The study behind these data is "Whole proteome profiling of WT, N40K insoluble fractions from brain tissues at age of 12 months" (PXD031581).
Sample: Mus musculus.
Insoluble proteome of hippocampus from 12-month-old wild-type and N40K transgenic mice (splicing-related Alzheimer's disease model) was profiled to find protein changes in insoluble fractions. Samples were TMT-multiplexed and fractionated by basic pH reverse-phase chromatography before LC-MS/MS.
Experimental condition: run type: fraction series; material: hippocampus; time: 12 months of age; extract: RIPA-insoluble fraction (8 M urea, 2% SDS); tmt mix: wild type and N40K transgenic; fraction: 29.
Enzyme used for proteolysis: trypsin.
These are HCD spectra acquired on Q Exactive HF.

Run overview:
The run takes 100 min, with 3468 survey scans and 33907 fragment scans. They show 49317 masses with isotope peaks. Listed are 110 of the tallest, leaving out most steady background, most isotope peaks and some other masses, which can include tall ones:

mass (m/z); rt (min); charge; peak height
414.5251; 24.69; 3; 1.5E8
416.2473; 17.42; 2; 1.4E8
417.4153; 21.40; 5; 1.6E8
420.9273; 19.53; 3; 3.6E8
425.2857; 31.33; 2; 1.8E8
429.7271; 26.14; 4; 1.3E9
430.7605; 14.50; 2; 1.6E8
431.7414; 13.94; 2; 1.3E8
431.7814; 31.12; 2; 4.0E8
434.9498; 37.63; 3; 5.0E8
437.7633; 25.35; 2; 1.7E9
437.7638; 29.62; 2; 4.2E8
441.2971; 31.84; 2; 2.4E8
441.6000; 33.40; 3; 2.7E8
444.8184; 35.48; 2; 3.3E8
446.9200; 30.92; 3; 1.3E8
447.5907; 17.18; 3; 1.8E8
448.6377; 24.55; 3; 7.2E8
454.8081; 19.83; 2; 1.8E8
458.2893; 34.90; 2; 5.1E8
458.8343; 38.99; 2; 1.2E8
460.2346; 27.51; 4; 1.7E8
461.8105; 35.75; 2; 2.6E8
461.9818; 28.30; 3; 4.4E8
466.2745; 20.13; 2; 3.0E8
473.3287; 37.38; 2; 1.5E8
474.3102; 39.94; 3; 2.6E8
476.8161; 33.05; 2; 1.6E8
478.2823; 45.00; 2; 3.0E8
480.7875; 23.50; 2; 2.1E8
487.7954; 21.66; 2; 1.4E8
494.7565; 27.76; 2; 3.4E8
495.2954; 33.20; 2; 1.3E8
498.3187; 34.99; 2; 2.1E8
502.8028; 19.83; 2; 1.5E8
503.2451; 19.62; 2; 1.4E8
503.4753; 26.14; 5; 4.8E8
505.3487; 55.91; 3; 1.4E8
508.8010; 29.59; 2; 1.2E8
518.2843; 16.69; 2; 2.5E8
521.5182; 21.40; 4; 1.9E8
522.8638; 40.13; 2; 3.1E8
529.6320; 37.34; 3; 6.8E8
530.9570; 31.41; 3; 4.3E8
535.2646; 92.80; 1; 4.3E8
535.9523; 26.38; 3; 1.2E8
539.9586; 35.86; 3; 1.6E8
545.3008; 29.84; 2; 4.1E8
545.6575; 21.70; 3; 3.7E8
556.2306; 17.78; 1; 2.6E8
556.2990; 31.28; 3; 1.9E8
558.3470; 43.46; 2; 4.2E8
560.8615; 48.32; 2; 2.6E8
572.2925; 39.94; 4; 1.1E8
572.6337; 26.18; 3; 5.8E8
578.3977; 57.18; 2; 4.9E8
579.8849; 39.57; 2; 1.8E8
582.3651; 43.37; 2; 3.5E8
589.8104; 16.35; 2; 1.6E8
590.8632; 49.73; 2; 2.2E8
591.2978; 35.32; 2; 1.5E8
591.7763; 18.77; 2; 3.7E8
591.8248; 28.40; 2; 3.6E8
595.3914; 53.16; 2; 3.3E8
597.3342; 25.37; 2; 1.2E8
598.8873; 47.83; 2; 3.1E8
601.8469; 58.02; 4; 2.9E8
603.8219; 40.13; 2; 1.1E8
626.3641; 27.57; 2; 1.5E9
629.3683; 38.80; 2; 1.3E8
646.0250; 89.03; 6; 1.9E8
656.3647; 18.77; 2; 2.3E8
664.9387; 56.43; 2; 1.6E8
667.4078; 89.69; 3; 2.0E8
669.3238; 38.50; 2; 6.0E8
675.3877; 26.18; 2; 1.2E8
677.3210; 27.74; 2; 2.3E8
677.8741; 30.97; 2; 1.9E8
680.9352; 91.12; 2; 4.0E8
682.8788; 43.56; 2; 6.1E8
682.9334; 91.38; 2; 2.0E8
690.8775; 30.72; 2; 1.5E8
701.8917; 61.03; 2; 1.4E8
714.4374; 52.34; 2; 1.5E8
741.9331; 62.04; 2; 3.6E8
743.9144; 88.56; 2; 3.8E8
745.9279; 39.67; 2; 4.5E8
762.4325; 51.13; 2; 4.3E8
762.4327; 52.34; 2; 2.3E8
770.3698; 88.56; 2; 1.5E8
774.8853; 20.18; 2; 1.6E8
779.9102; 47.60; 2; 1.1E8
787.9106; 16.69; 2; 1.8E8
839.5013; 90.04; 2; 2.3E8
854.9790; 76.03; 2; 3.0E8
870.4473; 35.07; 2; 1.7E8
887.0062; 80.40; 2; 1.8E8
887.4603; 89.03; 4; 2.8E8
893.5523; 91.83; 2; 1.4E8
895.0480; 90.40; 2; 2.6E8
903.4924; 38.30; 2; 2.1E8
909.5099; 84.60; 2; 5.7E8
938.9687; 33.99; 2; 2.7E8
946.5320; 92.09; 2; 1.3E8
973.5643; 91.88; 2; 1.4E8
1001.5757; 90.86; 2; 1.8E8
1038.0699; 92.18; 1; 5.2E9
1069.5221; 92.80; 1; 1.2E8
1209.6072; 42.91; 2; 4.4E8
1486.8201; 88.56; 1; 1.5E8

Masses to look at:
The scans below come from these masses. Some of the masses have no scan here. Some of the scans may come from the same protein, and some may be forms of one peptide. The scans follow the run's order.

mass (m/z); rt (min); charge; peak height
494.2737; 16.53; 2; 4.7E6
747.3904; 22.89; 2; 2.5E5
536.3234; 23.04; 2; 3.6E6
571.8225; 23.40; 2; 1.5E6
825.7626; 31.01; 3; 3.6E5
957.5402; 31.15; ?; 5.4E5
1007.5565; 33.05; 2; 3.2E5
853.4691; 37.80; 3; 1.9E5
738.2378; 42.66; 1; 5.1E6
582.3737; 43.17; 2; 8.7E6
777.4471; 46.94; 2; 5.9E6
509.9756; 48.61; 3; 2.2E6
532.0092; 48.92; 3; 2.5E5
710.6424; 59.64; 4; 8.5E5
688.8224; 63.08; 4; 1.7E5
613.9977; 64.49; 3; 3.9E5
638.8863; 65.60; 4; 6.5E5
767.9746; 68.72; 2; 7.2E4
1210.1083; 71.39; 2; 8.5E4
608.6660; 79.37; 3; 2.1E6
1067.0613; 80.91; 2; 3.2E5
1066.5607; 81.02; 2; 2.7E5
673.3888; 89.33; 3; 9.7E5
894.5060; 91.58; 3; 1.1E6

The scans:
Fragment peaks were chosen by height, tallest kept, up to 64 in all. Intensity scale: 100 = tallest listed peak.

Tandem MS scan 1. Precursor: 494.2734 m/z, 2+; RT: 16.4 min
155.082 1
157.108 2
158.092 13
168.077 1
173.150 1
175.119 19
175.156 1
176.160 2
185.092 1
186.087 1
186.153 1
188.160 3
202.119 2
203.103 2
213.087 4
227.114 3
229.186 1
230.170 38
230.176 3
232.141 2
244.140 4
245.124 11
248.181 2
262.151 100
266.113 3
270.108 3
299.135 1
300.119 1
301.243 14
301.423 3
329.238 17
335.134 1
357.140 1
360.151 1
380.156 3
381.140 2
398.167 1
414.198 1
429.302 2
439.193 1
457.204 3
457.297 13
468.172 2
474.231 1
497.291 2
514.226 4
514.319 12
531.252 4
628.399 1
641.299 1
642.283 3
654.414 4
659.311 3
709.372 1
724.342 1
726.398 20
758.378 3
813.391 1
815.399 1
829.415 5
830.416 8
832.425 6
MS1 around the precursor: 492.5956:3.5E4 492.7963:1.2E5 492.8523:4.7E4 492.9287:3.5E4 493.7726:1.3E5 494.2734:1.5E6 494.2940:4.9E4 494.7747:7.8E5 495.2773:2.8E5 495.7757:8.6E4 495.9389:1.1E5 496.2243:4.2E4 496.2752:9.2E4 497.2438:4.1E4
Possible peptides:
* (tmt)-VQGPDSR (prob. 99%)
Ions assigned:
155.082 1 internal GP
157.108 2 y1-H2O
158.092 13 y1-NH3
168.077 1 ?
173.150 1 ?
175.119 19 y1
175.156 1 ?
176.160 2 ?
185.092 1 internal PD-CO
186.087 1 internal QG
186.153 1 ?
188.160 3 ?
202.119 2 ?
203.103 2 ?
213.087 4 internal PD
227.114 3 ?
229.186 1 ?
230.170 38 cleaved tag
230.176 3 ?
232.141 2 ?
244.140 4 y2-H2O
245.124 11 y2-NH3
248.181 2 ?
262.151 100 y2
266.113 3 ?
270.108 3 internal GPD
299.135 1 ?
300.119 1 internal PDS
301.243 14 a1
301.423 3 ?
329.238 17 b1
335.134 1 ?
357.140 1 internal GPDS
360.151 1 y3-NH3
380.156 3 ?
381.140 2 ?
398.167 1 internal QGPD
414.198 1 ?
429.302 2 a2
439.193 1 ?
457.204 3 y4-NH3
457.297 13 b2
468.172 2 ?
474.231 1 y4
497.291 2 b3-NH3
514.226 4 y5-NH3
514.319 12 b3
531.252 4 y5
628.399 1 ?
641.299 1 y6-H2O
642.283 3 y6-NH3
654.414 4 ?
659.311 3 y6
709.372 1 b5-NH3
724.342 1 ?
726.398 20 b5
758.378 3 ?
813.391 1 ?
815.399 1 ?
829.415 5 ?
830.416 8 ?
832.425 6 ?

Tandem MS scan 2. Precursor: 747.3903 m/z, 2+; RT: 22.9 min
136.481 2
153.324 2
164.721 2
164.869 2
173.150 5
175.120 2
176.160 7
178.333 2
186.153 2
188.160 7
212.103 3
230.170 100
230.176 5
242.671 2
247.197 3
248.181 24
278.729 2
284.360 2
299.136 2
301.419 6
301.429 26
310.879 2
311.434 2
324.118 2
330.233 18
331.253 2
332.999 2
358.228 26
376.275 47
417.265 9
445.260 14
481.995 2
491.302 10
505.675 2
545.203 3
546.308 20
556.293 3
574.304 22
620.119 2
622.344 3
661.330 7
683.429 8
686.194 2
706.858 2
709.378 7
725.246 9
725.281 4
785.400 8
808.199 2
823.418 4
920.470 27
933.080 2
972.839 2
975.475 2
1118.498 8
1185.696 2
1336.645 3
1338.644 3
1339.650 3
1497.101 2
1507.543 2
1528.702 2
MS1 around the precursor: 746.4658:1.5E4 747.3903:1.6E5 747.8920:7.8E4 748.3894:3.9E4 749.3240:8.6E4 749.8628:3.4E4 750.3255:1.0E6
Possible peptides:
* (tmt)-QSEPNSMDK(tmt) (prob. 99%)
Ions assigned:
136.481 2 ?
153.324 2 ?
164.721 2 ?
164.869 2 ?
173.150 5 ?
175.120 2 ?
176.160 7 ?
178.333 2 ?
186.153 2 ?
188.160 7 ?
212.103 3 internal PN
230.170 100 cleaved tag
230.176 5 ?
242.671 2 ?
247.197 3 ?
248.181 24 ?
278.729 2 ?
284.360 2 ?
299.136 2 internal PNS
301.419 6 ?
301.429 26 ?
310.879 2 ?
311.434 2 ?
324.118 2 ?
330.233 18 a1
331.253 2 ?
332.999 2 ?
358.228 26 b1
376.275 47 y1
417.265 9 a2
445.260 14 b2
481.995 2 ?
491.302 10 y2
505.675 2 ?
545.203 3 internal PNSMD
546.308 20 a3
556.293 3 b3-H2O
574.304 22 b3
620.119 2 ?
622.344 3 y3
661.330 7 ?
683.429 8 ?
686.194 2 ?
706.858 2 ?
709.378 7 y4
725.246 9 ?
725.281 4 ?
785.400 8 b5
808.199 2 ?
823.418 4 y5
920.470 27 y6
933.080 2 ?
972.839 2 ?
975.475 2 ?
1118.498 8 b8
1185.696 2 ?
1336.645 3 ?
1338.644 3 ?
1339.650 3 ?
1497.101 2 ?
1507.543 2 ?
1528.702 2 ?

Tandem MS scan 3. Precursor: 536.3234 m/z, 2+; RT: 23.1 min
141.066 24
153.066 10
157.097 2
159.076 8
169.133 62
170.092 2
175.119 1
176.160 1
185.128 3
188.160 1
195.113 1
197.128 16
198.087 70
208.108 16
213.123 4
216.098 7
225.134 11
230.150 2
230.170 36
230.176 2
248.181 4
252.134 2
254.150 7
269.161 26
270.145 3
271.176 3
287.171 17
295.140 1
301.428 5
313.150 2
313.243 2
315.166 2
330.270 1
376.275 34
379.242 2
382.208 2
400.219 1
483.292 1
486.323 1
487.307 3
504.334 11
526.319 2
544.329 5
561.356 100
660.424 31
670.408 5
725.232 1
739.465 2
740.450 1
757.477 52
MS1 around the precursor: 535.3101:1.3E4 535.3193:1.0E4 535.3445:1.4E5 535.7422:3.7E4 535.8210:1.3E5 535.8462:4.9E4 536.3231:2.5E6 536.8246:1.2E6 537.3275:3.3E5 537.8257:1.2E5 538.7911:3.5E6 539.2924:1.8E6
Possible peptides:
* GTGVPVGQK(tmt) (prob. 99%)
Ions assigned:
141.066 24 b2-H2O
153.066 10 ?
157.097 2 internal GV
159.076 8 b2
169.133 62 internal VP-CO
170.092 2 ?
175.119 1 ?
176.160 1 ?
185.128 3 ?
188.160 1 ?
195.113 1 ?
197.128 16 internal VP
198.087 70 b3-H2O
208.108 16 ?
213.123 4 ?
216.098 7 b3
225.134 11 ?
230.150 2 ?
230.170 36 cleaved tag
230.176 2 ?
248.181 4 ?
252.134 2 ?
254.150 7 internal GVP
269.161 26 ?
270.145 3 ?
271.176 3 ?
287.171 17 a4
295.140 1 ?
301.428 5 ?
313.150 2 ?
313.243 2 ?
315.166 2 b4
330.270 1 ?
376.275 34 y1
379.242 2 y5 2+
382.208 2 internal PVGQ
400.219 1 ?
483.292 1 ?
486.323 1 y2-H2O
487.307 3 y2-NH3
504.334 11 y2
526.319 2 ?
544.329 5 y3-NH3
561.356 100 y3
660.424 31 y4
670.408 5 ?
725.232 1 ?
739.465 2 ?
740.450 1 y5-NH3
757.477 52 y5

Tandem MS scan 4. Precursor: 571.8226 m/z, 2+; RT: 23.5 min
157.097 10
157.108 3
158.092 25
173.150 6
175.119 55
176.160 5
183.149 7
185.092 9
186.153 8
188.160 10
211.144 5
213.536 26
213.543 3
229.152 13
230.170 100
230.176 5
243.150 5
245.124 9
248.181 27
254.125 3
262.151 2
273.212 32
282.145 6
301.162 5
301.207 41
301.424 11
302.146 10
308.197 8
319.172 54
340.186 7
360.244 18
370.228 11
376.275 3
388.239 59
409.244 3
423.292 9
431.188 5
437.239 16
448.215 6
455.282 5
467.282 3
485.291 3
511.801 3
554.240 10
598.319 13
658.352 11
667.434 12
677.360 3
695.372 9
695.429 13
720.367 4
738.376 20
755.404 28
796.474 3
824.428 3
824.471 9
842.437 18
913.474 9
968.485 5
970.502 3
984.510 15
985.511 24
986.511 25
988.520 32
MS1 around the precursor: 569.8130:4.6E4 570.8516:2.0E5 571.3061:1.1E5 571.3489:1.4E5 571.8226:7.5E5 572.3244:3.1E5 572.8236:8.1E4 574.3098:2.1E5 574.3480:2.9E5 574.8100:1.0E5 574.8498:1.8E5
Possible peptides:
* (tmt)-ASPPLEGSR (prob. 99%)
Ions assigned:
157.097 10 internal SP-CO
157.108 3 y1-H2O
158.092 25 y1-NH3
173.150 6 ?
175.119 55 y1
176.160 5 ?
183.149 7 internal PL-CO
185.092 9 internal SP
186.153 8 ?
188.160 10 ?
211.144 5 internal PL
213.536 26 ?
213.543 3 ?
229.152 13 ?
230.170 100 cleaved tag
230.176 5 ?
243.150 5 ?
245.124 9 y2-NH3
248.181 27 ?
254.125 3 ?
262.151 2 y2
273.212 32 a1
282.145 6 internal SPP
301.162 5 y3-H2O
301.207 41 b1
301.424 11 ?
302.146 10 y3-NH3
308.197 8 internal PPL
319.172 54 y3
340.186 7 internal PLE
360.244 18 a2
370.228 11 b2-H2O
376.275 3 ?
388.239 59 b2
409.244 3 ?
423.292 9 ?
431.188 5 y4-NH3
437.239 16 internal PPLE
448.215 6 y4
455.282 5 ?
467.282 3 b3-H2O
485.291 3 b3
511.801 3 ?
554.240 10 ?
598.319 13 ?
658.352 11 y6
667.434 12 a5
677.360 3 ?
695.372 9 ?
695.429 13 b5
720.367 4 ?
738.376 20 y7-NH3
755.404 28 y7
796.474 3 a6
824.428 3 y8-H2O
824.471 9 b6
842.437 18 y8
913.474 9 ?
968.485 5 ?
970.502 3 ?
984.510 15 ?
985.511 24 ?
986.511 25 ?
988.520 32 ?

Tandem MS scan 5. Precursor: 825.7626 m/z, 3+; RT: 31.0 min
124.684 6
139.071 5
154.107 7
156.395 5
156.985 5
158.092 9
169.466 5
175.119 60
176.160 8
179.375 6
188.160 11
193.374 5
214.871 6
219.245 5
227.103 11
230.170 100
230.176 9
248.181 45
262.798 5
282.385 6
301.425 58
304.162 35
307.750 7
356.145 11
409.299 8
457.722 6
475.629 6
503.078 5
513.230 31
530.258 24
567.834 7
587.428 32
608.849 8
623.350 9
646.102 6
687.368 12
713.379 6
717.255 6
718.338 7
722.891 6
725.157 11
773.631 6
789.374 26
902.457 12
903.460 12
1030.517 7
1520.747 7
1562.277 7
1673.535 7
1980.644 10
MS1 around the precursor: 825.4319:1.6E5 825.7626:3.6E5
Possible peptides:
* (tmt)-K(tmt)PEESSQEAQLASTPEER picked at isotope +1 (prob. 98%)
Ions assigned:
124.684 6 ?
139.071 5 ?
154.107 7 ?
156.395 5 ?
156.985 5 ?
158.092 9 y1-NH3
169.466 5 ?
175.119 60 y1
176.160 8 ?
179.375 6 ?
188.160 11 ?
193.374 5 ?
214.871 6 ?
219.245 5 ?
227.103 11 ?
230.170 100 cleaved tag
230.176 9 ?
248.181 45 ?
262.798 5 ?
282.385 6 ?
301.425 58 ?
304.162 35 y2
307.750 7 ?
356.145 11 internal PEE
409.299 8 ?
457.722 6 ?
475.629 6 ?
503.078 5 ?
513.230 31 y4-NH3
530.258 24 y4
567.834 7 ?
587.428 32 b1
608.849 8 ?
623.350 9 ?
646.102 6 ?
687.368 12 b8 2+
713.379 6 ?
717.255 6 ?
718.338 7 y6
722.891 6 b9 2+
725.157 11 ?
773.631 6 ?
789.374 26 y7
902.457 12 y8
903.460 12 y8 isotope
1030.517 7 y9
1520.747 7 ?
1562.277 7 ?
1673.535 7 ?
1980.644 10 ?

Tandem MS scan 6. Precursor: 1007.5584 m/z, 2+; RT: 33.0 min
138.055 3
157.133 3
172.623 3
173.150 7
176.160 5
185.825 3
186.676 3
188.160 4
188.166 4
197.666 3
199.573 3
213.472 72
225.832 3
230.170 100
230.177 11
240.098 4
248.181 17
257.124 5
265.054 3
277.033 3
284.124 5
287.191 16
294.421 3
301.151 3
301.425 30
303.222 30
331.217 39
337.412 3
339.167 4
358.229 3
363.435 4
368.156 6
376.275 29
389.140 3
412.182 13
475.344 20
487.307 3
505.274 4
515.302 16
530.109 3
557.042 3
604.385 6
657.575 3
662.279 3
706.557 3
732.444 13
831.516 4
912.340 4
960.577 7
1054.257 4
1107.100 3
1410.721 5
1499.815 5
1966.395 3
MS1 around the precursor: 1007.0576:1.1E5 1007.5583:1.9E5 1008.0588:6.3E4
Possible peptides:
* (tmt)-TPSPGEQQQVQEVK(tmt) picked at isotope +1 (prob. 95%)
Ions assigned:
138.055 3 ?
157.133 3 ?
172.623 3 ?
173.150 7 ?
176.160 5 ?
185.825 3 ?
186.676 3 ?
188.160 4 ?
188.166 4 ?
197.666 3 ?
199.573 3 ?
213.472 72 ?
225.832 3 ?
230.170 100 cleaved tag
230.177 11 ?
240.098 4 ?
248.181 17 ?
257.124 5 ?
265.054 3 ?
277.033 3 ?
284.124 5 internal PGE
287.191 16 ?
294.421 3 ?
301.151 3 ?
301.425 30 ?
303.222 30 a1
331.217 39 b1
337.412 3 ?
339.167 4 internal PSPG
358.229 3 ?
363.435 4 ?
368.156 6 ?
376.275 29 y1
389.140 3 ?
412.182 13 internal PGEQ
475.344 20 y2
487.307 3 a3
505.274 4 ?
515.302 16 b3
530.109 3 ?
557.042 3 ?
604.385 6 y3
657.575 3 ?
662.279 3 ?
706.557 3 ?
732.444 13 y4
831.516 4 y5
912.340 4 ?
960.577 7 ?
1054.257 4 ?
1107.100 3 ?
1410.721 5 ?
1499.815 5 ?
1966.395 3 ?

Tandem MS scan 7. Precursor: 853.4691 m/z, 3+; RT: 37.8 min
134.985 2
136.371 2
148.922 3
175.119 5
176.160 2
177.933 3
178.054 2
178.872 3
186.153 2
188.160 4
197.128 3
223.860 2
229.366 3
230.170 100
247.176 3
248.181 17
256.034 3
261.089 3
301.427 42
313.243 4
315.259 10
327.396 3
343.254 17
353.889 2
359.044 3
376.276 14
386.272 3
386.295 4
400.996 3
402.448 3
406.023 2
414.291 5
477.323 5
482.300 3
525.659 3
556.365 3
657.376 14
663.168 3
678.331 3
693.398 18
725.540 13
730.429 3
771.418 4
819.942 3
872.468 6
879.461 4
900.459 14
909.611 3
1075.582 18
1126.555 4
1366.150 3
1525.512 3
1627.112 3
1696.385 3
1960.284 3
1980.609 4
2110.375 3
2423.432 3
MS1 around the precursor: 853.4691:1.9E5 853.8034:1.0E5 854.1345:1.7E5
Possible peptides:
* (tmt)-IAQDNEPEK(tmt)PVADSETK(tmt) (prob. 99%)
Ions assigned:
134.985 2 ?
136.371 2 ?
148.922 3 ?
175.119 5 ?
176.160 2 ?
177.933 3 ?
178.054 2 ?
178.872 3 ?
186.153 2 ?
188.160 4 ?
197.128 3 ?
223.860 2 ?
229.366 3 ?
230.170 100 cleaved tag
247.176 3 ?
248.181 17 ?
256.034 3 ?
261.089 3 ?
301.427 42 ?
313.243 4 ?
315.259 10 a1
327.396 3 ?
343.254 17 b1
353.889 2 ?
359.044 3 ?
376.276 14 y1
386.272 3 ?
386.295 4 a2
400.996 3 ?
402.448 3 ?
406.023 2 ?
414.291 5 b2
477.323 5 y2
482.300 3 ?
525.659 3 ?
556.365 3 ?
657.376 14 b4
663.168 3 ?
678.331 3 ?
693.398 18 y4
725.540 13 ?
730.429 3 ?
771.418 4 b5
819.942 3 ?
872.468 6 a6
879.461 4 y6
900.459 14 b6
909.611 3 ?
1075.582 18 y8
1126.555 4 b8
1366.150 3 ?
1525.512 3 ?
1627.112 3 ?
1696.385 3 ?
1960.284 3 ?
1980.609 4 ?
2110.375 3 ?
2423.432 3 ?

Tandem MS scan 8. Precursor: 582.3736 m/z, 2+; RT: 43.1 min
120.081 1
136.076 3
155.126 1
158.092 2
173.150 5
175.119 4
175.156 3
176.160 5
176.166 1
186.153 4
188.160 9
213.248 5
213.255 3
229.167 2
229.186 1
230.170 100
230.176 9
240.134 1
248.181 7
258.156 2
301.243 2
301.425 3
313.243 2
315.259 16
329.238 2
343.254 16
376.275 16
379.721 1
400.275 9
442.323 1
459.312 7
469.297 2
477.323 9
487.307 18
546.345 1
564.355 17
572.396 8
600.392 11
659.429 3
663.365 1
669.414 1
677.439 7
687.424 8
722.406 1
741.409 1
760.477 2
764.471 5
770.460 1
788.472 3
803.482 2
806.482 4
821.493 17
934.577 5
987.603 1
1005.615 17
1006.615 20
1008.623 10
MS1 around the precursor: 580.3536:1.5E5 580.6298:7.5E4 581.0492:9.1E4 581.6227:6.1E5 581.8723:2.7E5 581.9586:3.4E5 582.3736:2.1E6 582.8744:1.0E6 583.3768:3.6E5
Possible peptides:
* (tmt)-LGSLSTK(tmt) (prob. 99%)
Ions assigned:
120.081 1 ?
136.076 3 ?
155.126 1 ?
158.092 2 ?
173.150 5 ?
175.119 4 ?
175.156 3 ?
176.160 5 ?
176.166 1 ?
186.153 4 ?
188.160 9 ?
213.248 5 ?
213.255 3 ?
229.167 2 ?
229.186 1 ?
230.170 100 cleaved tag
230.176 9 ?
240.134 1 ?
248.181 7 ?
258.156 2 ?
301.243 2 ?
301.425 3 ?
313.243 2 ?
315.259 16 a1
329.238 2 ?
343.254 16 b1
376.275 16 y1
379.721 1 ?
400.275 9 b2
442.323 1 ?
459.312 7 a3
469.297 2 b3-H2O
477.323 9 y2
487.307 18 b3
546.345 1 y3-H2O
564.355 17 y3
572.396 8 a4
600.392 11 b4
659.429 3 y4-H2O
663.365 1 ?
669.414 1 b5-H2O
677.439 7 y4
687.424 8 b5
722.406 1 ?
741.409 1 ?
760.477 2 a6
764.471 5 y5
770.460 1 b6-H2O
788.472 3 b6
803.482 2 y6-H2O
806.482 4 ?
821.493 17 y6
934.577 5 ?
987.603 1 ?
1005.615 17 ?
1006.615 20 ?
1008.623 10 ?

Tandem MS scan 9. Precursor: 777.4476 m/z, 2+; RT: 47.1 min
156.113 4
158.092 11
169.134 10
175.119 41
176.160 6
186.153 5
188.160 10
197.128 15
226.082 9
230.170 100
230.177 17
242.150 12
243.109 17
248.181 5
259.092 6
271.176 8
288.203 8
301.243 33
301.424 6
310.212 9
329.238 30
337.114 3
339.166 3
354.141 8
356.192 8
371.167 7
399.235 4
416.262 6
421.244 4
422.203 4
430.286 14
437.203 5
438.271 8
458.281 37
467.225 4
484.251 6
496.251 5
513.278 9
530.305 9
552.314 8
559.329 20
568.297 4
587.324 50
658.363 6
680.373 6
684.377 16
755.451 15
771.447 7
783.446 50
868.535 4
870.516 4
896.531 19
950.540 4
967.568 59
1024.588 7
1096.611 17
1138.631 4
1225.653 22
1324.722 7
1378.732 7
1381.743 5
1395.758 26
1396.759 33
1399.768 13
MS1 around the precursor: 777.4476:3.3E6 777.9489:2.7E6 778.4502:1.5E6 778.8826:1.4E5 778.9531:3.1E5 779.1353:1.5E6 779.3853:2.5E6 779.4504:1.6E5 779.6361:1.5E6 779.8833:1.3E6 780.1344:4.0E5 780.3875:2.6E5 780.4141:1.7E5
Possible peptides:
* (tmt)-VEEPVLQNQIR (prob. 99%)
Ions assigned:
156.113 4 ?
158.092 11 y1-NH3
169.134 10 internal PV-CO
175.119 41 y1
176.160 6 ?
186.153 5 ?
188.160 10 ?
197.128 15 internal PV
226.082 9 ?
230.170 100 cleaved tag
230.177 17 ?
242.150 12 internal LQ
243.109 17 internal QN
248.181 5 ?
259.092 6 internal EE
271.176 8 y2-NH3
288.203 8 y2
301.243 33 a1
301.424 6 ?
310.212 9 internal PVL
329.238 30 b1
337.114 3 ?
339.166 3 ?
354.141 8 ?
356.192 8 internal LQN
371.167 7 internal QNQ
399.235 4 y3-NH3
416.262 6 y3
421.244 4 ?
422.203 4 ?
430.286 14 a2
437.203 5 ?
438.271 8 internal PVLQ
458.281 37 b2
467.225 4 ?
484.251 6 internal LQNQ
496.251 5 ?
513.278 9 y4-NH3
530.305 9 y4
552.314 8 internal PVLQN
559.329 20 a3
568.297 4 ?
587.324 50 b3
658.363 6 y5
680.373 6 internal PVLQNQ
684.377 16 b4
755.451 15 a5
771.447 7 y6
783.446 50 b5
868.535 4 a6
870.516 4 y7
896.531 19 b6
950.540 4 y8-NH3
967.568 59 y8
1024.588 7 b7
1096.611 17 y9
1138.631 4 b8
1225.653 22 y10
1324.722 7 ?
1378.732 7 ?
1381.743 5 ?
1395.758 26 ?
1396.759 33 ?
1399.768 13 ?

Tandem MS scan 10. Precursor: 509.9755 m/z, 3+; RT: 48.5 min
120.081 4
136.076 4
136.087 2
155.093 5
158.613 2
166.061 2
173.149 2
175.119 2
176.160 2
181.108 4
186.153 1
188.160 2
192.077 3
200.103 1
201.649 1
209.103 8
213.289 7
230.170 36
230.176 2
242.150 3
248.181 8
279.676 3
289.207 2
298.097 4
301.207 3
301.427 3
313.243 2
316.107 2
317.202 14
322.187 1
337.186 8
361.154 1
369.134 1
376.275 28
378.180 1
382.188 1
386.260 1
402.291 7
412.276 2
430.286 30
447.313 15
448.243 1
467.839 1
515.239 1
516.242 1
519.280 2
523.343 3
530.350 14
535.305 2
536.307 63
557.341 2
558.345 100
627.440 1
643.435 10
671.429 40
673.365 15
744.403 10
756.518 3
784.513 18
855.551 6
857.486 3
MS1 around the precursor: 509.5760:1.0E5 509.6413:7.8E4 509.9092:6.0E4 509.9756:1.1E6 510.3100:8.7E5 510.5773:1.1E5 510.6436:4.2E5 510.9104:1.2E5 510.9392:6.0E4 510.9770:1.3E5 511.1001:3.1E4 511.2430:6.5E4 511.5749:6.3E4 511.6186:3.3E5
Possible peptides:
* (tmt)-SLQILAHC(cam)K(tmt) (prob. 99%)
Ions assigned:
120.081 4 ?
136.076 4 ?
136.087 2 ?
155.093 5 ?
158.613 2 ?
166.061 2 ?
173.149 2 ?
175.119 2 ?
176.160 2 ?
181.108 4 internal AH-CO
186.153 1 ?
188.160 2 ?
192.077 3 ?
200.103 1 ?
201.649 1 ?
209.103 8 internal AH
213.289 7 ?
230.170 36 cleaved tag
230.176 2 ?
242.150 3 internal LQ
248.181 8 ?
279.676 3 ?
289.207 2 a1
298.097 4 internal HC(cam)
301.207 3 ?
301.427 3 ?
313.243 2 ?
316.107 2 ?
317.202 14 b1
322.187 1 internal LAH
337.186 8 y3 2+
361.154 1 ?
369.134 1 internal AHC(cam)
376.275 28 y1
378.180 1 ?
382.188 1 ?
386.260 1 ?
402.291 7 a2
412.276 2 b2-H2O
430.286 30 b2
447.313 15 ?
448.243 1 ?
467.839 1 ?
515.239 1 ?
516.242 1 ?
519.280 2 y2-NH3
523.343 3 ?
530.350 14 a3
535.305 2 ?
536.307 63 y2
557.341 2 ?
558.345 100 b3
627.440 1 ?
643.435 10 a4
671.429 40 b4
673.365 15 y3
744.403 10 y4
756.518 3 a5
784.513 18 b5
855.551 6 b6
857.486 3 y5

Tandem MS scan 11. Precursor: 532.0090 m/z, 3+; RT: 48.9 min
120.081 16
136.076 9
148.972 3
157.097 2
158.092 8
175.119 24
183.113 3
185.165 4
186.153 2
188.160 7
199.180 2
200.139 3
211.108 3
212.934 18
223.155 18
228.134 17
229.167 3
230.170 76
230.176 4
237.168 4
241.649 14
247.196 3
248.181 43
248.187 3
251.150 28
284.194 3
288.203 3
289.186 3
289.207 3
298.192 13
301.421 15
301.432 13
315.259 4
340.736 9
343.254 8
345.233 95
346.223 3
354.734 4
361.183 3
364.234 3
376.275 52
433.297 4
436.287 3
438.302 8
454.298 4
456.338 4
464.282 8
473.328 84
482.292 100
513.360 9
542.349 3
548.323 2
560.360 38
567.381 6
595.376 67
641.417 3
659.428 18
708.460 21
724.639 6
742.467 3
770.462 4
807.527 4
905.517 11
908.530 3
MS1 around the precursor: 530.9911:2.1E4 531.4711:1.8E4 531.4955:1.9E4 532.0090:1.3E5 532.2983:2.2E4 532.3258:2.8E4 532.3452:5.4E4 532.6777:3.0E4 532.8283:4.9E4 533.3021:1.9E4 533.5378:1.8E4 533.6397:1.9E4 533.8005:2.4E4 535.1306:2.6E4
Possible peptides: no peptide assigned

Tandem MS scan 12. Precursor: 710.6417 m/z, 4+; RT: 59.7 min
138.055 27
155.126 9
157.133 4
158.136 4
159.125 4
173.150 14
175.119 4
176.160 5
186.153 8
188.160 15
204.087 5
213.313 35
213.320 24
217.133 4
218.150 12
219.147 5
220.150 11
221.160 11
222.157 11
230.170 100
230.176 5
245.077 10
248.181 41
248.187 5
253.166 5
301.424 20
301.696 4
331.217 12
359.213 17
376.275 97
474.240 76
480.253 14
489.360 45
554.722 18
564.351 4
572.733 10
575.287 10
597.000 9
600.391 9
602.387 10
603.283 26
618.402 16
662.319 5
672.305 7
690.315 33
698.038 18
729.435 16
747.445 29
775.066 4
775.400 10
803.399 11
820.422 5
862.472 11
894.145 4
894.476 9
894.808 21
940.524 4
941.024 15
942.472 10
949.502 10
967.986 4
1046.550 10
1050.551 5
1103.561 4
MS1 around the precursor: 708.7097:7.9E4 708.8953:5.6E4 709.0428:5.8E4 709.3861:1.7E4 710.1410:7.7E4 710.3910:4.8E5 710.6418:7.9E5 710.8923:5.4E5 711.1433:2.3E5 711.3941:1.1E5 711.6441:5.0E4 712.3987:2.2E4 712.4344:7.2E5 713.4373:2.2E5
Possible peptides:
* (tmt)-EDESIRPFK(tmt)VETSDEEIK(tmt) picked at isotope +1 (prob. 99%)
Ions assigned:
138.055 27 ?
155.126 9 ?
157.133 4 ?
158.136 4 ?
159.125 4 ?
173.150 14 ?
175.119 4 ?
176.160 5 ?
186.153 8 ?
188.160 15 ?
204.087 5 ?
213.313 35 ?
213.320 24 ?
217.133 4 ?
218.150 12 ?
219.147 5 ?
220.150 11 ?
221.160 11 ?
222.157 11 ?
230.170 100 cleaved tag
230.176 5 ?
245.077 10 internal DE
248.181 41 ?
248.187 5 ?
253.166 5 ?
301.424 20 ?
301.696 4 ?
331.217 12 a1
359.213 17 b1
376.275 97 y1
474.240 76 b2
480.253 14 b6 2+
489.360 45 y2
554.722 18 ?
564.351 4 ?
572.733 10 ?
575.287 10 a3
597.000 9 b11 3+
600.391 9 y3-H2O
602.387 10 internal PFK(tmt)
603.283 26 b3
618.402 16 y3
662.319 5 a4
672.305 7 b4-H2O
690.315 33 b4
698.038 18 b14 3+
729.435 16 y4-H2O
747.445 29 y4
775.066 4 ?
775.400 10 a5
803.399 11 b5
820.422 5 ?
862.472 11 y5
894.145 4 ?
894.476 9 ?
894.808 21 ?
940.524 4 y12 2+
941.024 15 y12 2+ isotope
942.472 10 b6-NH3
949.502 10 y6
967.986 4 ?
1046.550 10 b14 2+
1050.551 5 y7
1103.561 4 ?

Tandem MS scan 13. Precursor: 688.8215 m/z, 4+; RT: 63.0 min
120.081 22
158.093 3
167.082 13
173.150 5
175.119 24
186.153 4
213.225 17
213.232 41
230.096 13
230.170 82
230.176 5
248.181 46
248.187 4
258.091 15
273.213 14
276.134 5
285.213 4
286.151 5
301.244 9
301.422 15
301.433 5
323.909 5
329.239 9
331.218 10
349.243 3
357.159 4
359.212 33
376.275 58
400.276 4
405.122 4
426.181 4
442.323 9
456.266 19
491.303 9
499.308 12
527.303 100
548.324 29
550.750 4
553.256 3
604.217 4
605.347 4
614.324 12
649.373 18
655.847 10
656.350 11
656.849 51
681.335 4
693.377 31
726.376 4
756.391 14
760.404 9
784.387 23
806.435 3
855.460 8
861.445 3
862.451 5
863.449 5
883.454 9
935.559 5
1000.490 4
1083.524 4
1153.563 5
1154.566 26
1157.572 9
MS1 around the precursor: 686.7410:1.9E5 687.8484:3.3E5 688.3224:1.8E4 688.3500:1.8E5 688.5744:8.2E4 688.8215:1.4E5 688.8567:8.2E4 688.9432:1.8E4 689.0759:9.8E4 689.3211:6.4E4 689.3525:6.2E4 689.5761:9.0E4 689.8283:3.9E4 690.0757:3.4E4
Possible peptides: no peptide assigned

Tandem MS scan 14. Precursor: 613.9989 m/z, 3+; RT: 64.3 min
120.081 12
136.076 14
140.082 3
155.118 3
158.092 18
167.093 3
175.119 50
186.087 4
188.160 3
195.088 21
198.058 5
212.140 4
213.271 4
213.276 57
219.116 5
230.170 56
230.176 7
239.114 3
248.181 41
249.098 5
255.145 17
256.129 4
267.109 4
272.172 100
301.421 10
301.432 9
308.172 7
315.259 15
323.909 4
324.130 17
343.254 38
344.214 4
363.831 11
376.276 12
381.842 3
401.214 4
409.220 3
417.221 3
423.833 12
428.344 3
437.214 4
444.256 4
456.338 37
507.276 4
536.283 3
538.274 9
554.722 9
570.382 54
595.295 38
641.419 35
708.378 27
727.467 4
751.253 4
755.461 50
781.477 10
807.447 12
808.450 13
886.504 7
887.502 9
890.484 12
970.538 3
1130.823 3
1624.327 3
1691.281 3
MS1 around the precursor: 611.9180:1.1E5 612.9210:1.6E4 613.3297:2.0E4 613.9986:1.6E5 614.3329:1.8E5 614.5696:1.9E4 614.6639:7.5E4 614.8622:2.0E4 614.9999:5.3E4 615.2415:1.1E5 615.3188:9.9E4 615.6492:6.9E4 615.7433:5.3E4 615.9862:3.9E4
Possible peptides:
* (tmt)-LINANMM(ox)VLGHEPR (prob. 95%)
Ions assigned:
120.081 12 ?
136.076 14 ?
140.082 3 ?
155.118 3 ?
158.092 18 y1-NH3
167.093 3 internal GH-CO
175.119 50 y1
186.087 4 internal NA
188.160 3 ?
195.088 21 internal GH
198.058 5 ?
212.140 4 ?
213.271 4 ?
213.276 57 ?
219.116 5 ?
230.170 56 cleaved tag
230.176 7 ?
239.114 3 internal HE-CO
248.181 41 ?
249.098 5 internal HE-H2O
255.145 17 y2-NH3
256.129 4 ?
267.109 4 internal HE
272.172 100 y2
301.421 10 ?
301.432 9 ?
308.172 7 internal LGH
315.259 15 a1
323.909 4 ?
324.130 17 internal GHE
343.254 38 b1
344.214 4 ?
363.831 11 ?
376.276 12 ?
381.842 3 ?
401.214 4 y3
409.220 3 ?
417.221 3 ?
423.833 12 ?
428.344 3 a2
437.214 4 internal LGHE
444.256 4 ?
456.338 37 b2
507.276 4 ?
536.283 3 ?
538.274 9 y4
554.722 9 ?
570.382 54 b3
595.295 38 y5
641.419 35 b4
708.378 27 y6
727.467 4 a5
751.253 4 ?
755.461 50 b5
781.477 10 ?
807.447 12 y7
808.450 13 ?
886.504 7 b6
887.502 9 ?
890.484 12 y8-CH4SO
970.538 3 ?
1130.823 3 ?
1624.327 3 ?
1691.281 3 ?

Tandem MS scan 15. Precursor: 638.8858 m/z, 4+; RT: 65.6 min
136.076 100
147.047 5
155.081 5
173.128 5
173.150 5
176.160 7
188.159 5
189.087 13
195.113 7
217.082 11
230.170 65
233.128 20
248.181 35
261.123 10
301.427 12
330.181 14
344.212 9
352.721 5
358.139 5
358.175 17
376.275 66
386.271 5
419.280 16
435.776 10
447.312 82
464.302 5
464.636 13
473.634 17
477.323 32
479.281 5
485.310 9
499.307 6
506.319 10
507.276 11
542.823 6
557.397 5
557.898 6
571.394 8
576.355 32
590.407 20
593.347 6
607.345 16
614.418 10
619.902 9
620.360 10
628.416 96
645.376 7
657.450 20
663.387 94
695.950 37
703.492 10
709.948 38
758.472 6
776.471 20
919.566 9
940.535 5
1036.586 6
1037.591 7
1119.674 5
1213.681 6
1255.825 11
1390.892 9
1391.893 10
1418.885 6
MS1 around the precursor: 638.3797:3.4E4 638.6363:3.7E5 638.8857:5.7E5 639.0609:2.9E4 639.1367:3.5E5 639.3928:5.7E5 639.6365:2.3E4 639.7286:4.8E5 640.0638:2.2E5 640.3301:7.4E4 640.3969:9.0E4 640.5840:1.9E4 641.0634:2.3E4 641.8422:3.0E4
Possible peptides:
* (tmt)-RVK(tmt)VTVNYPPYISEAK(tmt) picked at isotope +1 (prob. 99%)
Ions assigned:
136.076 100 imm Y
147.047 5 ?
155.081 5 ?
173.128 5 ?
173.150 5 ?
176.160 7 ?
188.159 5 ?
189.087 13 internal SE-CO
195.113 7 internal PP
217.082 11 internal SE
230.170 65 cleaved tag
233.128 20 internal YP-CO
248.181 35 ?
261.123 10 internal YP
301.427 12 ?
330.181 14 ?
344.212 9 ?
352.721 5 ?
358.139 5 ?
358.175 17 internal YPP
376.275 66 y1
386.271 5 b1
419.280 16 b7 3+
435.776 10 ?
447.312 82 y2
464.302 5 ?
464.636 13 ?
473.634 17 b8 3+
477.323 32 ?
479.281 5 ?
485.310 9 ?
499.307 6 ?
506.319 10 ?
507.276 11 ?
542.823 6 ?
557.397 5 ?
557.898 6 ?
571.394 8 b6 2+
576.355 32 y3
590.407 20 ?
593.347 6 ?
607.345 16 ?
614.418 10 ?
619.902 9 b7-NH3 2+
620.360 10 ?
628.416 96 b7 2+
645.376 7 y4-H2O
657.450 20 internal VK(tmt)VT
663.387 94 y4
695.950 37 ?
703.492 10 ?
709.948 38 b8 2+
758.472 6 b9 2+
776.471 20 y5
919.566 9 ?
940.535 5 ?
1036.586 6 y7
1037.591 7 y7 isotope
1119.674 5 ?
1213.681 6 ?
1255.825 11 b7
1390.892 9 a8
1391.893 10 a8 isotope
1418.885 6 b8

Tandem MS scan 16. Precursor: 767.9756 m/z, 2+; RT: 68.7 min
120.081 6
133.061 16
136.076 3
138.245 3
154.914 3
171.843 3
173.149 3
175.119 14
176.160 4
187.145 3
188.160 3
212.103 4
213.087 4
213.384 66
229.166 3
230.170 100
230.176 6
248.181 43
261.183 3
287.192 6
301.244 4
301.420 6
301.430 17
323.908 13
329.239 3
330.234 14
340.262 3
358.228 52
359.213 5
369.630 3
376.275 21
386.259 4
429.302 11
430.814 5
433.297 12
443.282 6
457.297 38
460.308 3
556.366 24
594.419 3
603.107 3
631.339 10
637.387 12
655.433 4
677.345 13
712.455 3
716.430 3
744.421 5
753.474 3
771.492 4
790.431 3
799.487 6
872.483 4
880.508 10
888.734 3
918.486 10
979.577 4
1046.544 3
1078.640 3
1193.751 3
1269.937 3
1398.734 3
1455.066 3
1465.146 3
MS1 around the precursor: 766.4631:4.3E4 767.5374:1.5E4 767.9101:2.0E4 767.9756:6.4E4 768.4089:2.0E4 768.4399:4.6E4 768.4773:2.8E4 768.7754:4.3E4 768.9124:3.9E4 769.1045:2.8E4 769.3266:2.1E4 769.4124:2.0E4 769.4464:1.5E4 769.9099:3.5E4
Possible peptides:
* (tmt)-GAVVVGSVGFGK(tmt) (prob. 99%)
Ions assigned:
120.081 6 imm F
133.061 16 ?
136.076 3 ?
138.245 3 ?
154.914 3 ?
171.843 3 ?
173.149 3 ?
175.119 14 ?
176.160 4 ?
187.145 3 ?
188.160 3 ?
212.103 4 ?
213.087 4 ?
213.384 66 ?
229.166 3 ?
230.170 100 cleaved tag
230.176 6 ?
248.181 43 ?
261.183 3 ?
287.192 6 b1
301.244 4 ?
301.420 6 ?
301.430 17 ?
323.908 13 ?
329.239 3 ?
330.234 14 a2
340.262 3 ?
358.228 52 b2
359.213 5 ?
369.630 3 ?
376.275 21 y1
386.259 4 ?
429.302 11 a3
430.814 5 ?
433.297 12 y2
443.282 6 ?
457.297 38 b3
460.308 3 ?
556.366 24 b4
594.419 3 ?
603.107 3 ?
631.339 10 ?
637.387 12 y4
655.433 4 b5
677.345 13 ?
712.455 3 b6
716.430 3 ?
744.421 5 ?
753.474 3 ?
771.492 4 a7
790.431 3 ?
799.487 6 b7
872.483 4 ?
880.508 10 y7
888.734 3 ?
918.486 10 ?
979.577 4 y8
1046.544 3 ?
1078.640 3 y9
1193.751 3 ?
1269.937 3 ?
1398.734 3 ?
1455.066 3 ?
1465.146 3 ?

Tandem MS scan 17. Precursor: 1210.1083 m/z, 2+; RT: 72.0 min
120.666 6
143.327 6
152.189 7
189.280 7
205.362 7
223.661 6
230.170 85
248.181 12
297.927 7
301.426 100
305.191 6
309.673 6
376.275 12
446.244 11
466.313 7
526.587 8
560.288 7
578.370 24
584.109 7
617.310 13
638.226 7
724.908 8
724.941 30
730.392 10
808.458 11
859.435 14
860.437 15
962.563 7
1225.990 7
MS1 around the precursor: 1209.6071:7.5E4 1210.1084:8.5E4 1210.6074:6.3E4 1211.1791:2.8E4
Possible peptides: none found
Several fragments fit a peptide of similar m/z: (tmt)-SENGLEFTSSGSANTETTK(tmt), charge 2, m/z 1209.61; its peaks: 376.275: y1; 446.244: b2; 560.288: b3; 578.370: y3; 617.310: b4; 730.392: b5; 808.458: y5; 859.435: b6

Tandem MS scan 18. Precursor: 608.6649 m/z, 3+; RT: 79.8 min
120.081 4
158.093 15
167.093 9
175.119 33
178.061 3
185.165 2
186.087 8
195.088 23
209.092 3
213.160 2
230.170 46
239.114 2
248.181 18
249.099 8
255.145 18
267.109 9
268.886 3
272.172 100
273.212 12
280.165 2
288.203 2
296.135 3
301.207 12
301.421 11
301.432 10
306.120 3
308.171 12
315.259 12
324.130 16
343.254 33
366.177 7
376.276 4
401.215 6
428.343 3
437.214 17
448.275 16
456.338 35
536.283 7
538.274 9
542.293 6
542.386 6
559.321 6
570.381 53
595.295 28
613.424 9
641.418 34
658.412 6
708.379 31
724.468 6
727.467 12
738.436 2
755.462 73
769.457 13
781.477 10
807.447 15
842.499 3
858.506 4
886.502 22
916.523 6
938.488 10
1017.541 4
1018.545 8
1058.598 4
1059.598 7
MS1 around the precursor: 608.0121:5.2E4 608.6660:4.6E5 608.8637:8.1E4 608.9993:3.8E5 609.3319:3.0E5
Compared with scan 14, the neutral mass is about 16.00 Da lighter. Recurring here: scan 14's b6, y1, y2, y3, y4, y5, y6 and y7.
Possible peptides:
* (tmt)-LINANMMVLGHEPR (prob. 99%)
Ions assigned:
120.081 4 ?
158.093 15 y1-NH3
167.093 9 internal GH-CO
175.119 33 y1
178.061 3 ?
185.165 2 internal VL-CO
186.087 8 internal NA
195.088 23 internal GH
209.092 3 ?
213.160 2 internal VL
230.170 46 cleaved tag
239.114 2 internal HE-CO
248.181 18 ?
249.099 8 internal HE-H2O
255.145 18 y2-NH3
267.109 9 internal HE
268.886 3 ?
272.172 100 y2
273.212 12 ?
280.165 2 ?
288.203 2 ?
296.135 3 ?
301.207 12 ?
301.421 11 ?
301.432 10 ?
306.120 3 internal GHE-H2O
308.171 12 internal LGH
315.259 12 a1
324.130 16 internal GHE
343.254 33 b1
366.177 7 ?
376.276 4 ?
401.215 6 y3
428.343 3 a2
437.214 17 internal LGHE
448.275 16 ?
456.338 35 b2
536.283 7 ?
538.274 9 y4
542.293 6 ?
542.386 6 a3
559.321 6 ?
570.381 53 b3
595.295 28 y5
613.424 9 a4
641.418 34 b4
658.412 6 ?
708.379 31 y6
724.468 6 ?
727.467 12 a5
738.436 2 b5-NH3
755.462 73 b5
769.457 13 ?
781.477 10 ?
807.447 15 y7
842.499 3 ?
858.506 4 a6
886.502 22 b6
916.523 6 ?
938.488 10 y8
1017.541 4 b7
1018.545 8 ?
1058.598 4 ?
1059.598 7 ?
Probable second peptide in the scan: (tmt)-AFPLPSLSR, charge 2, m/z 608.87; its peaks: 448.275: b2; 559.321: y5; 658.412: b4; 769.457: y7; 842.499: b6; 916.523: y8

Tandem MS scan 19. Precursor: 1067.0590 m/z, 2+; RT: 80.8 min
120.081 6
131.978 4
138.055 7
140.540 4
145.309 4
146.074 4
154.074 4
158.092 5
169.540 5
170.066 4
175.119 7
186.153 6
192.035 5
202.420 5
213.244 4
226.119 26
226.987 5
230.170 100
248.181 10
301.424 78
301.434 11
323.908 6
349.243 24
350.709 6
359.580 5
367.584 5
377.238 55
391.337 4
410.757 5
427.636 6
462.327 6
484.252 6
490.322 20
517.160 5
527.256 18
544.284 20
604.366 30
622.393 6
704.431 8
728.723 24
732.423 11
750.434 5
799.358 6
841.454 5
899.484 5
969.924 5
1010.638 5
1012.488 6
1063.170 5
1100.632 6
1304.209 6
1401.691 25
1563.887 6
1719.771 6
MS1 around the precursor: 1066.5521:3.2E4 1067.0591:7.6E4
Possible peptides:
* (tmt)-FLNQPSLAWSSQPQSGR picked at isotope +1 (prob. 75%)
* (tmt)-FLNQPSLAWSSQ(deam)PQSGR (prob. 10%)
Ions assigned, taking the likeliest candidate:
120.081 6 imm F
131.978 4 ?
138.055 7 ?
140.540 4 ?
145.309 4 ?
146.074 4 ?
154.074 4 ?
158.092 5 y1-NH3
169.540 5 ?
170.066 4 ?
175.119 7 y1
186.153 6 ?
192.035 5 ?
202.420 5 ?
213.244 4 ?
226.119 26 ?
226.987 5 ?
230.170 100 cleaved tag
248.181 10 ?
301.424 78 ?
301.434 11 ?
323.908 6 ?
349.243 24 a1
350.709 6 ?
359.580 5 ?
367.584 5 ?
377.238 55 b1
391.337 4 ?
410.757 5 ?
427.636 6 ?
462.327 6 a2
484.252 6 ?
490.322 20 b2
517.160 5 ?
527.256 18 y5-NH3
544.284 20 y5
604.366 30 b3
622.393 6 ?
704.431 8 a4
728.723 24 ?
732.423 11 b4
750.434 5 ?
799.358 6 ?
841.454 5 ?
899.484 5 b6-NH3
969.924 5 ?
1010.638 5 ?
1012.488 6 ?
1063.170 5 ?
1100.632 6 b8
1304.209 6 ?
1401.691 25 ?
1563.887 6 ?
1719.771 6 ?

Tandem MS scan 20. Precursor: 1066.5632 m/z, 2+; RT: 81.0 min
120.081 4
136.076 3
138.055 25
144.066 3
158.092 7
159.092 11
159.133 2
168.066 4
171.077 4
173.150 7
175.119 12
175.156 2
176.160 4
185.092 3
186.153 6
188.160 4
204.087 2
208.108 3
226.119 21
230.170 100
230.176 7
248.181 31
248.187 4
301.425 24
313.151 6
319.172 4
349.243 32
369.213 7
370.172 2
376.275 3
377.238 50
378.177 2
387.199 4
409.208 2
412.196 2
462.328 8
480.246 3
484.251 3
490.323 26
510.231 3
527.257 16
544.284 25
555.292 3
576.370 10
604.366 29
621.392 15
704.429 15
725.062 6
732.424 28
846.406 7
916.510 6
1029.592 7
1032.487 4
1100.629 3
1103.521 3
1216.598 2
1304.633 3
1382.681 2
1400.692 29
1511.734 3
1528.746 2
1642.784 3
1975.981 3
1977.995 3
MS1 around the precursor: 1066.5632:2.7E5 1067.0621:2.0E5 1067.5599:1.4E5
Possible peptides:
* (tmt)-FLNQPSLAWSSQPQSGR (prob. 99%)
Ions assigned:
120.081 4 imm F
136.076 3 ?
138.055 25 ?
144.066 3 ?
158.092 7 y1-NH3
159.092 11 imm W
159.133 2 ?
168.066 4 ?
171.077 4 ?
173.150 7 ?
175.119 12 y1
175.156 2 ?
176.160 4 ?
185.092 3 internal PS
186.153 6 ?
188.160 4 ?
204.087 2 ?
208.108 3 ?
226.119 21 internal QP
230.170 100 cleaved tag
230.176 7 ?
248.181 31 ?
248.187 4 ?
301.425 24 ?
313.151 6 internal QPS
319.172 4 y3
349.243 32 a1
369.213 7 internal PSLA
370.172 2 internal PQSG
376.275 3 ?
377.238 50 b1
378.177 2 ?
387.199 4 ?
409.208 2 ?
412.196 2 ?
462.328 8 a2
480.246 3 ?
484.251 3 ?
490.323 26 b2
510.231 3 ?
527.257 16 y5-NH3
544.284 25 y5
555.292 3 internal PSLAW
576.370 10 a3
604.366 29 b3
621.392 15 ?
704.429 15 a4
725.062 6 ?
732.424 28 b4
846.406 7 y8
916.510 6 b6
1029.592 7 b7
1032.487 4 y9
1100.629 3 b8
1103.521 3 y10
1216.598 2 y11
1304.633 3 ?
1382.681 2 y13-H2O
1400.692 29 y13
1511.734 3 y14-NH3
1528.746 2 y14
1642.784 3 y15
1975.981 3 ?
1977.995 3 ?

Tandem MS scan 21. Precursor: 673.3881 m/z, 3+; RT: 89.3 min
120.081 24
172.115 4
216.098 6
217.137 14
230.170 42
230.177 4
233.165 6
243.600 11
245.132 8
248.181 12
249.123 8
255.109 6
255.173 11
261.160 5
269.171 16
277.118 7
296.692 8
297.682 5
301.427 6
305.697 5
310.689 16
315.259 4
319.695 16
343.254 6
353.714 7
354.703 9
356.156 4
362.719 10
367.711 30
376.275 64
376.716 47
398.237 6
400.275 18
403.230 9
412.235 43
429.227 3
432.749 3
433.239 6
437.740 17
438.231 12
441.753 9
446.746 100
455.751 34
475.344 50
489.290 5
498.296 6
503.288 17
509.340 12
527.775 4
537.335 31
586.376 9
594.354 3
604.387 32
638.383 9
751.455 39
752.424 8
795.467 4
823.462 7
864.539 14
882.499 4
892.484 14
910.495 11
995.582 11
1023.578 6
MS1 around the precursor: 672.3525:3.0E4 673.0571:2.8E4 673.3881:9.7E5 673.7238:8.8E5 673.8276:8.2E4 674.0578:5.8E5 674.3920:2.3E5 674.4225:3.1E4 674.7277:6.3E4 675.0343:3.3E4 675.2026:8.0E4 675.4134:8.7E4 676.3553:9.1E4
Possible peptides:
* (tmt)-LGHTNASIMLFEVK(tmt) (prob. 99%)
Ions assigned:
120.081 24 imm F
172.115 4 ?
216.098 6 internal TN
217.137 14 internal IM-CO
230.170 42 cleaved tag
230.177 4 ?
233.165 6 internal LF-CO
243.600 11 ?
245.132 8 internal IM
248.181 12 ?
249.123 8 internal FE-CO
255.109 6 ?
255.173 11 ?
261.160 5 internal LF
269.171 16 b3 2+
277.118 7 internal FE
296.692 8 ?
297.682 5 ?
301.427 6 ?
305.697 5 ?
310.689 16 b4-H2O 2+
315.259 4 a1
319.695 16 b4 2+
343.254 6 b1
353.714 7 ?
354.703 9 ?
356.156 4 ?
362.719 10 ?
367.711 30 b5-H2O 2+
376.275 64 y1
376.716 47 b5 2+
398.237 6 ?
400.275 18 b2
403.230 9 b6-H2O 2+
412.235 43 b6 2+
429.227 3 ?
432.749 3 ?
433.239 6 ?
437.740 17 ?
438.231 12 ?
441.753 9 ?
446.746 100 b7-H2O 2+
455.751 34 b7 2+
475.344 50 y2
489.290 5 y6-H2O 2+
498.296 6 y6 2+
503.288 17 b8-H2O 2+
509.340 12 a3
527.775 4 ?
537.335 31 b3
586.376 9 y3-H2O
594.354 3 ?
604.387 32 y3
638.383 9 b4
751.455 39 y4
752.424 8 b5
795.467 4 a6
823.462 7 b6
864.539 14 y5
882.499 4 a7
892.484 14 b7-H2O
910.495 11 b7
995.582 11 y6
1023.578 6 b8

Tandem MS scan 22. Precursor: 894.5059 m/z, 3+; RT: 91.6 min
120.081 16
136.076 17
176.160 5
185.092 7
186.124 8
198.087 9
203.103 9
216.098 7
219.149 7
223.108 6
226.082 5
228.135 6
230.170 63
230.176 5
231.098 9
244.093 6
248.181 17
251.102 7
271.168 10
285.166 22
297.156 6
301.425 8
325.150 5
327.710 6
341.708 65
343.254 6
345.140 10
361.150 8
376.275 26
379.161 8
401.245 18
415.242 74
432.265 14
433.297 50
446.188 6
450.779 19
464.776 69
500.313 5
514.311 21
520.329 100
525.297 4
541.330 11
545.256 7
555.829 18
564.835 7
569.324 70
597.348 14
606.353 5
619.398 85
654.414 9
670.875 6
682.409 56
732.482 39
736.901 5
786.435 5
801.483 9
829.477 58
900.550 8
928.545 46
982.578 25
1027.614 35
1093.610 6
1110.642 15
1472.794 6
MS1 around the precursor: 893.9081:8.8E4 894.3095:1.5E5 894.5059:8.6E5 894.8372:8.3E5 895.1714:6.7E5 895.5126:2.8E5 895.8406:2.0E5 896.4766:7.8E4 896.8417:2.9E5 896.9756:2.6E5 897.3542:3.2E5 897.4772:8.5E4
Possible peptides:
* (tmt)-TTHLFVVTTENVQSYIVSGK(tmt) (prob. 99%)
Ions assigned:
120.081 16 imm F
136.076 17 imm Y
176.160 5 ?
185.092 7 internal TT-H2O
186.124 8 ?
198.087 9 internal QS-H2O
203.103 9 internal TT
216.098 7 internal QS
219.149 7 ?
223.108 6 internal SY-CO
226.082 5 internal EN-H2O
228.135 6 internal VQ
230.170 63 cleaved tag
230.176 5 ?
231.098 9 internal TE
244.093 6 internal EN
248.181 17 ?
251.102 7 internal SY
271.168 10 ?
285.166 22 b3 2+
297.156 6 ?
301.425 8 ?
325.150 5 ?
327.710 6 ?
341.708 65 b4 2+
343.254 6 ?
345.140 10 internal TEN
361.150 8 internal QSY-H2O
376.275 26 y1
379.161 8 internal QSY
401.245 18 ?
415.242 74 b5 2+
432.265 14 b2
433.297 50 y2
446.188 6 internal TTEN
450.779 19 ?
464.776 69 b6 2+
500.313 5 ?
514.311 21 b7 2+
520.329 100 y3
525.297 4 ?
541.330 11 a3
545.256 7 ?
555.829 18 ?
564.835 7 b8 2+
569.324 70 b3
597.348 14 ?
606.353 5 b9-H2O 2+
619.398 85 y4
654.414 9 a4
670.875 6 b10-H2O 2+
682.409 56 b4
732.482 39 y5
736.901 5 b11 2+
786.435 5 b12 2+
801.483 9 a5
829.477 58 b5
900.550 8 a6
928.545 46 b6
982.578 25 y7
1027.614 35 b7
1093.610 6 y8-NH3
1110.642 15 y8
1472.794 6 b11

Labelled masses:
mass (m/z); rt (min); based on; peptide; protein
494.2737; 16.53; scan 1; (tmt)-VQGPDSR; Tanc1
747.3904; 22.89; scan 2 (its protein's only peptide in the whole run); (tmt)-QSEPNSMDK(tmt); Slc4a10 (rests on one peptide)
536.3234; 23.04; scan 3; GTGVPVGQK(tmt); Ntm
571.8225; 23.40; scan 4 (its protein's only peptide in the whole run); (tmt)-ASPPLEGSR; Ephx1 (rests on one peptide)
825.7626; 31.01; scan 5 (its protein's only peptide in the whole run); (tmt)-K(tmt)PEESSQEAQLASTPEER picked at isotope +1; Ash1l (rests on one peptide)
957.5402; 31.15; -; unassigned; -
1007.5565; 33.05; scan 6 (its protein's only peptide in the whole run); (tmt)-TPSPGEQQQVQEVK(tmt) picked at isotope +1; Small membrane A-kinase anchor protein (Q9CPS8) (rests on one peptide)
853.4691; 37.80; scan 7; (tmt)-IAQDNEPEK(tmt)PVADSETK(tmt); Slc1a3
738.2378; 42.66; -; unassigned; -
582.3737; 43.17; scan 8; (tmt)-LGSLSTK(tmt); Rasgrf1
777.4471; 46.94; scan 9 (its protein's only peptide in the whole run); (tmt)-VEEPVLQNQIR; Agap1 (rests on one peptide)
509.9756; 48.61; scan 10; (tmt)-SLQILAHC(cam)K(tmt); Rasgrf1
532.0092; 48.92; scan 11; unassigned; -
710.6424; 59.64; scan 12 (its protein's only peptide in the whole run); (tmt)-EDESIRPFK(tmt)VETSDEEIK(tmt) picked at isotope +1; Ephx1 (rests on one peptide)
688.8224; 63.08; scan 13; unassigned; -
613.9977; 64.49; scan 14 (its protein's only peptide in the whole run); (tmt)-LINANMM(ox)VLGHEPR; Psmd14 (rests on one peptide)
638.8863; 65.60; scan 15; (tmt)-RVK(tmt)VTVNYPPYISEAK(tmt) picked at isotope +1; Ntm
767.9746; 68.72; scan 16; (tmt)-GAVVVGSVGFGK(tmt); Tanc1
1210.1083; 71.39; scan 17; unassigned; -
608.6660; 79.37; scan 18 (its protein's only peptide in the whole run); (tmt)-LINANMMVLGHEPR; Psmd14 (rests on one peptide)
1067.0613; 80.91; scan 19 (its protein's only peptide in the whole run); (tmt)-FLNQPSLAWSSQPQSGR picked at isotope +1 (uncertain); Jcad (rests on one peptide)
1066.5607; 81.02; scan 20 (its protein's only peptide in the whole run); (tmt)-FLNQPSLAWSSQPQSGR; Jcad (rests on one peptide)
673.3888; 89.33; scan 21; (tmt)-LGHTNASIMLFEVK(tmt); a variant or close relative of Ntm
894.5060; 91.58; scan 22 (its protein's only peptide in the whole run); (tmt)-TTHLFVVTTENVQSYIVSGK(tmt); Vps11 (rests on one peptide)

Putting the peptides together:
- Scans 1 and 16: 2 peptides of Protein TANC1 (Tanc1, Q0VGY8). These scans cover residues 406-417 and 1691-1697 of its 1856 residues.
- Scans 3, 15 and 21: 3 peptides of Neurotrimin (Ntm, Q99PJ0) or of its close relatives.
- Scans 4 and 12: 2 peptides of Epoxide hydrolase 1 (Ephx1, Q9D379). These scans cover residues 44-61 and 72-80 of its 455 residues.
- Scans 8 and 10: 2 peptides of Ras-specific guanine nucleotide-releasing factor 1 (Rasgrf1, P27671). These scans cover residues 347-355 and 483-489 of its 1262 residues.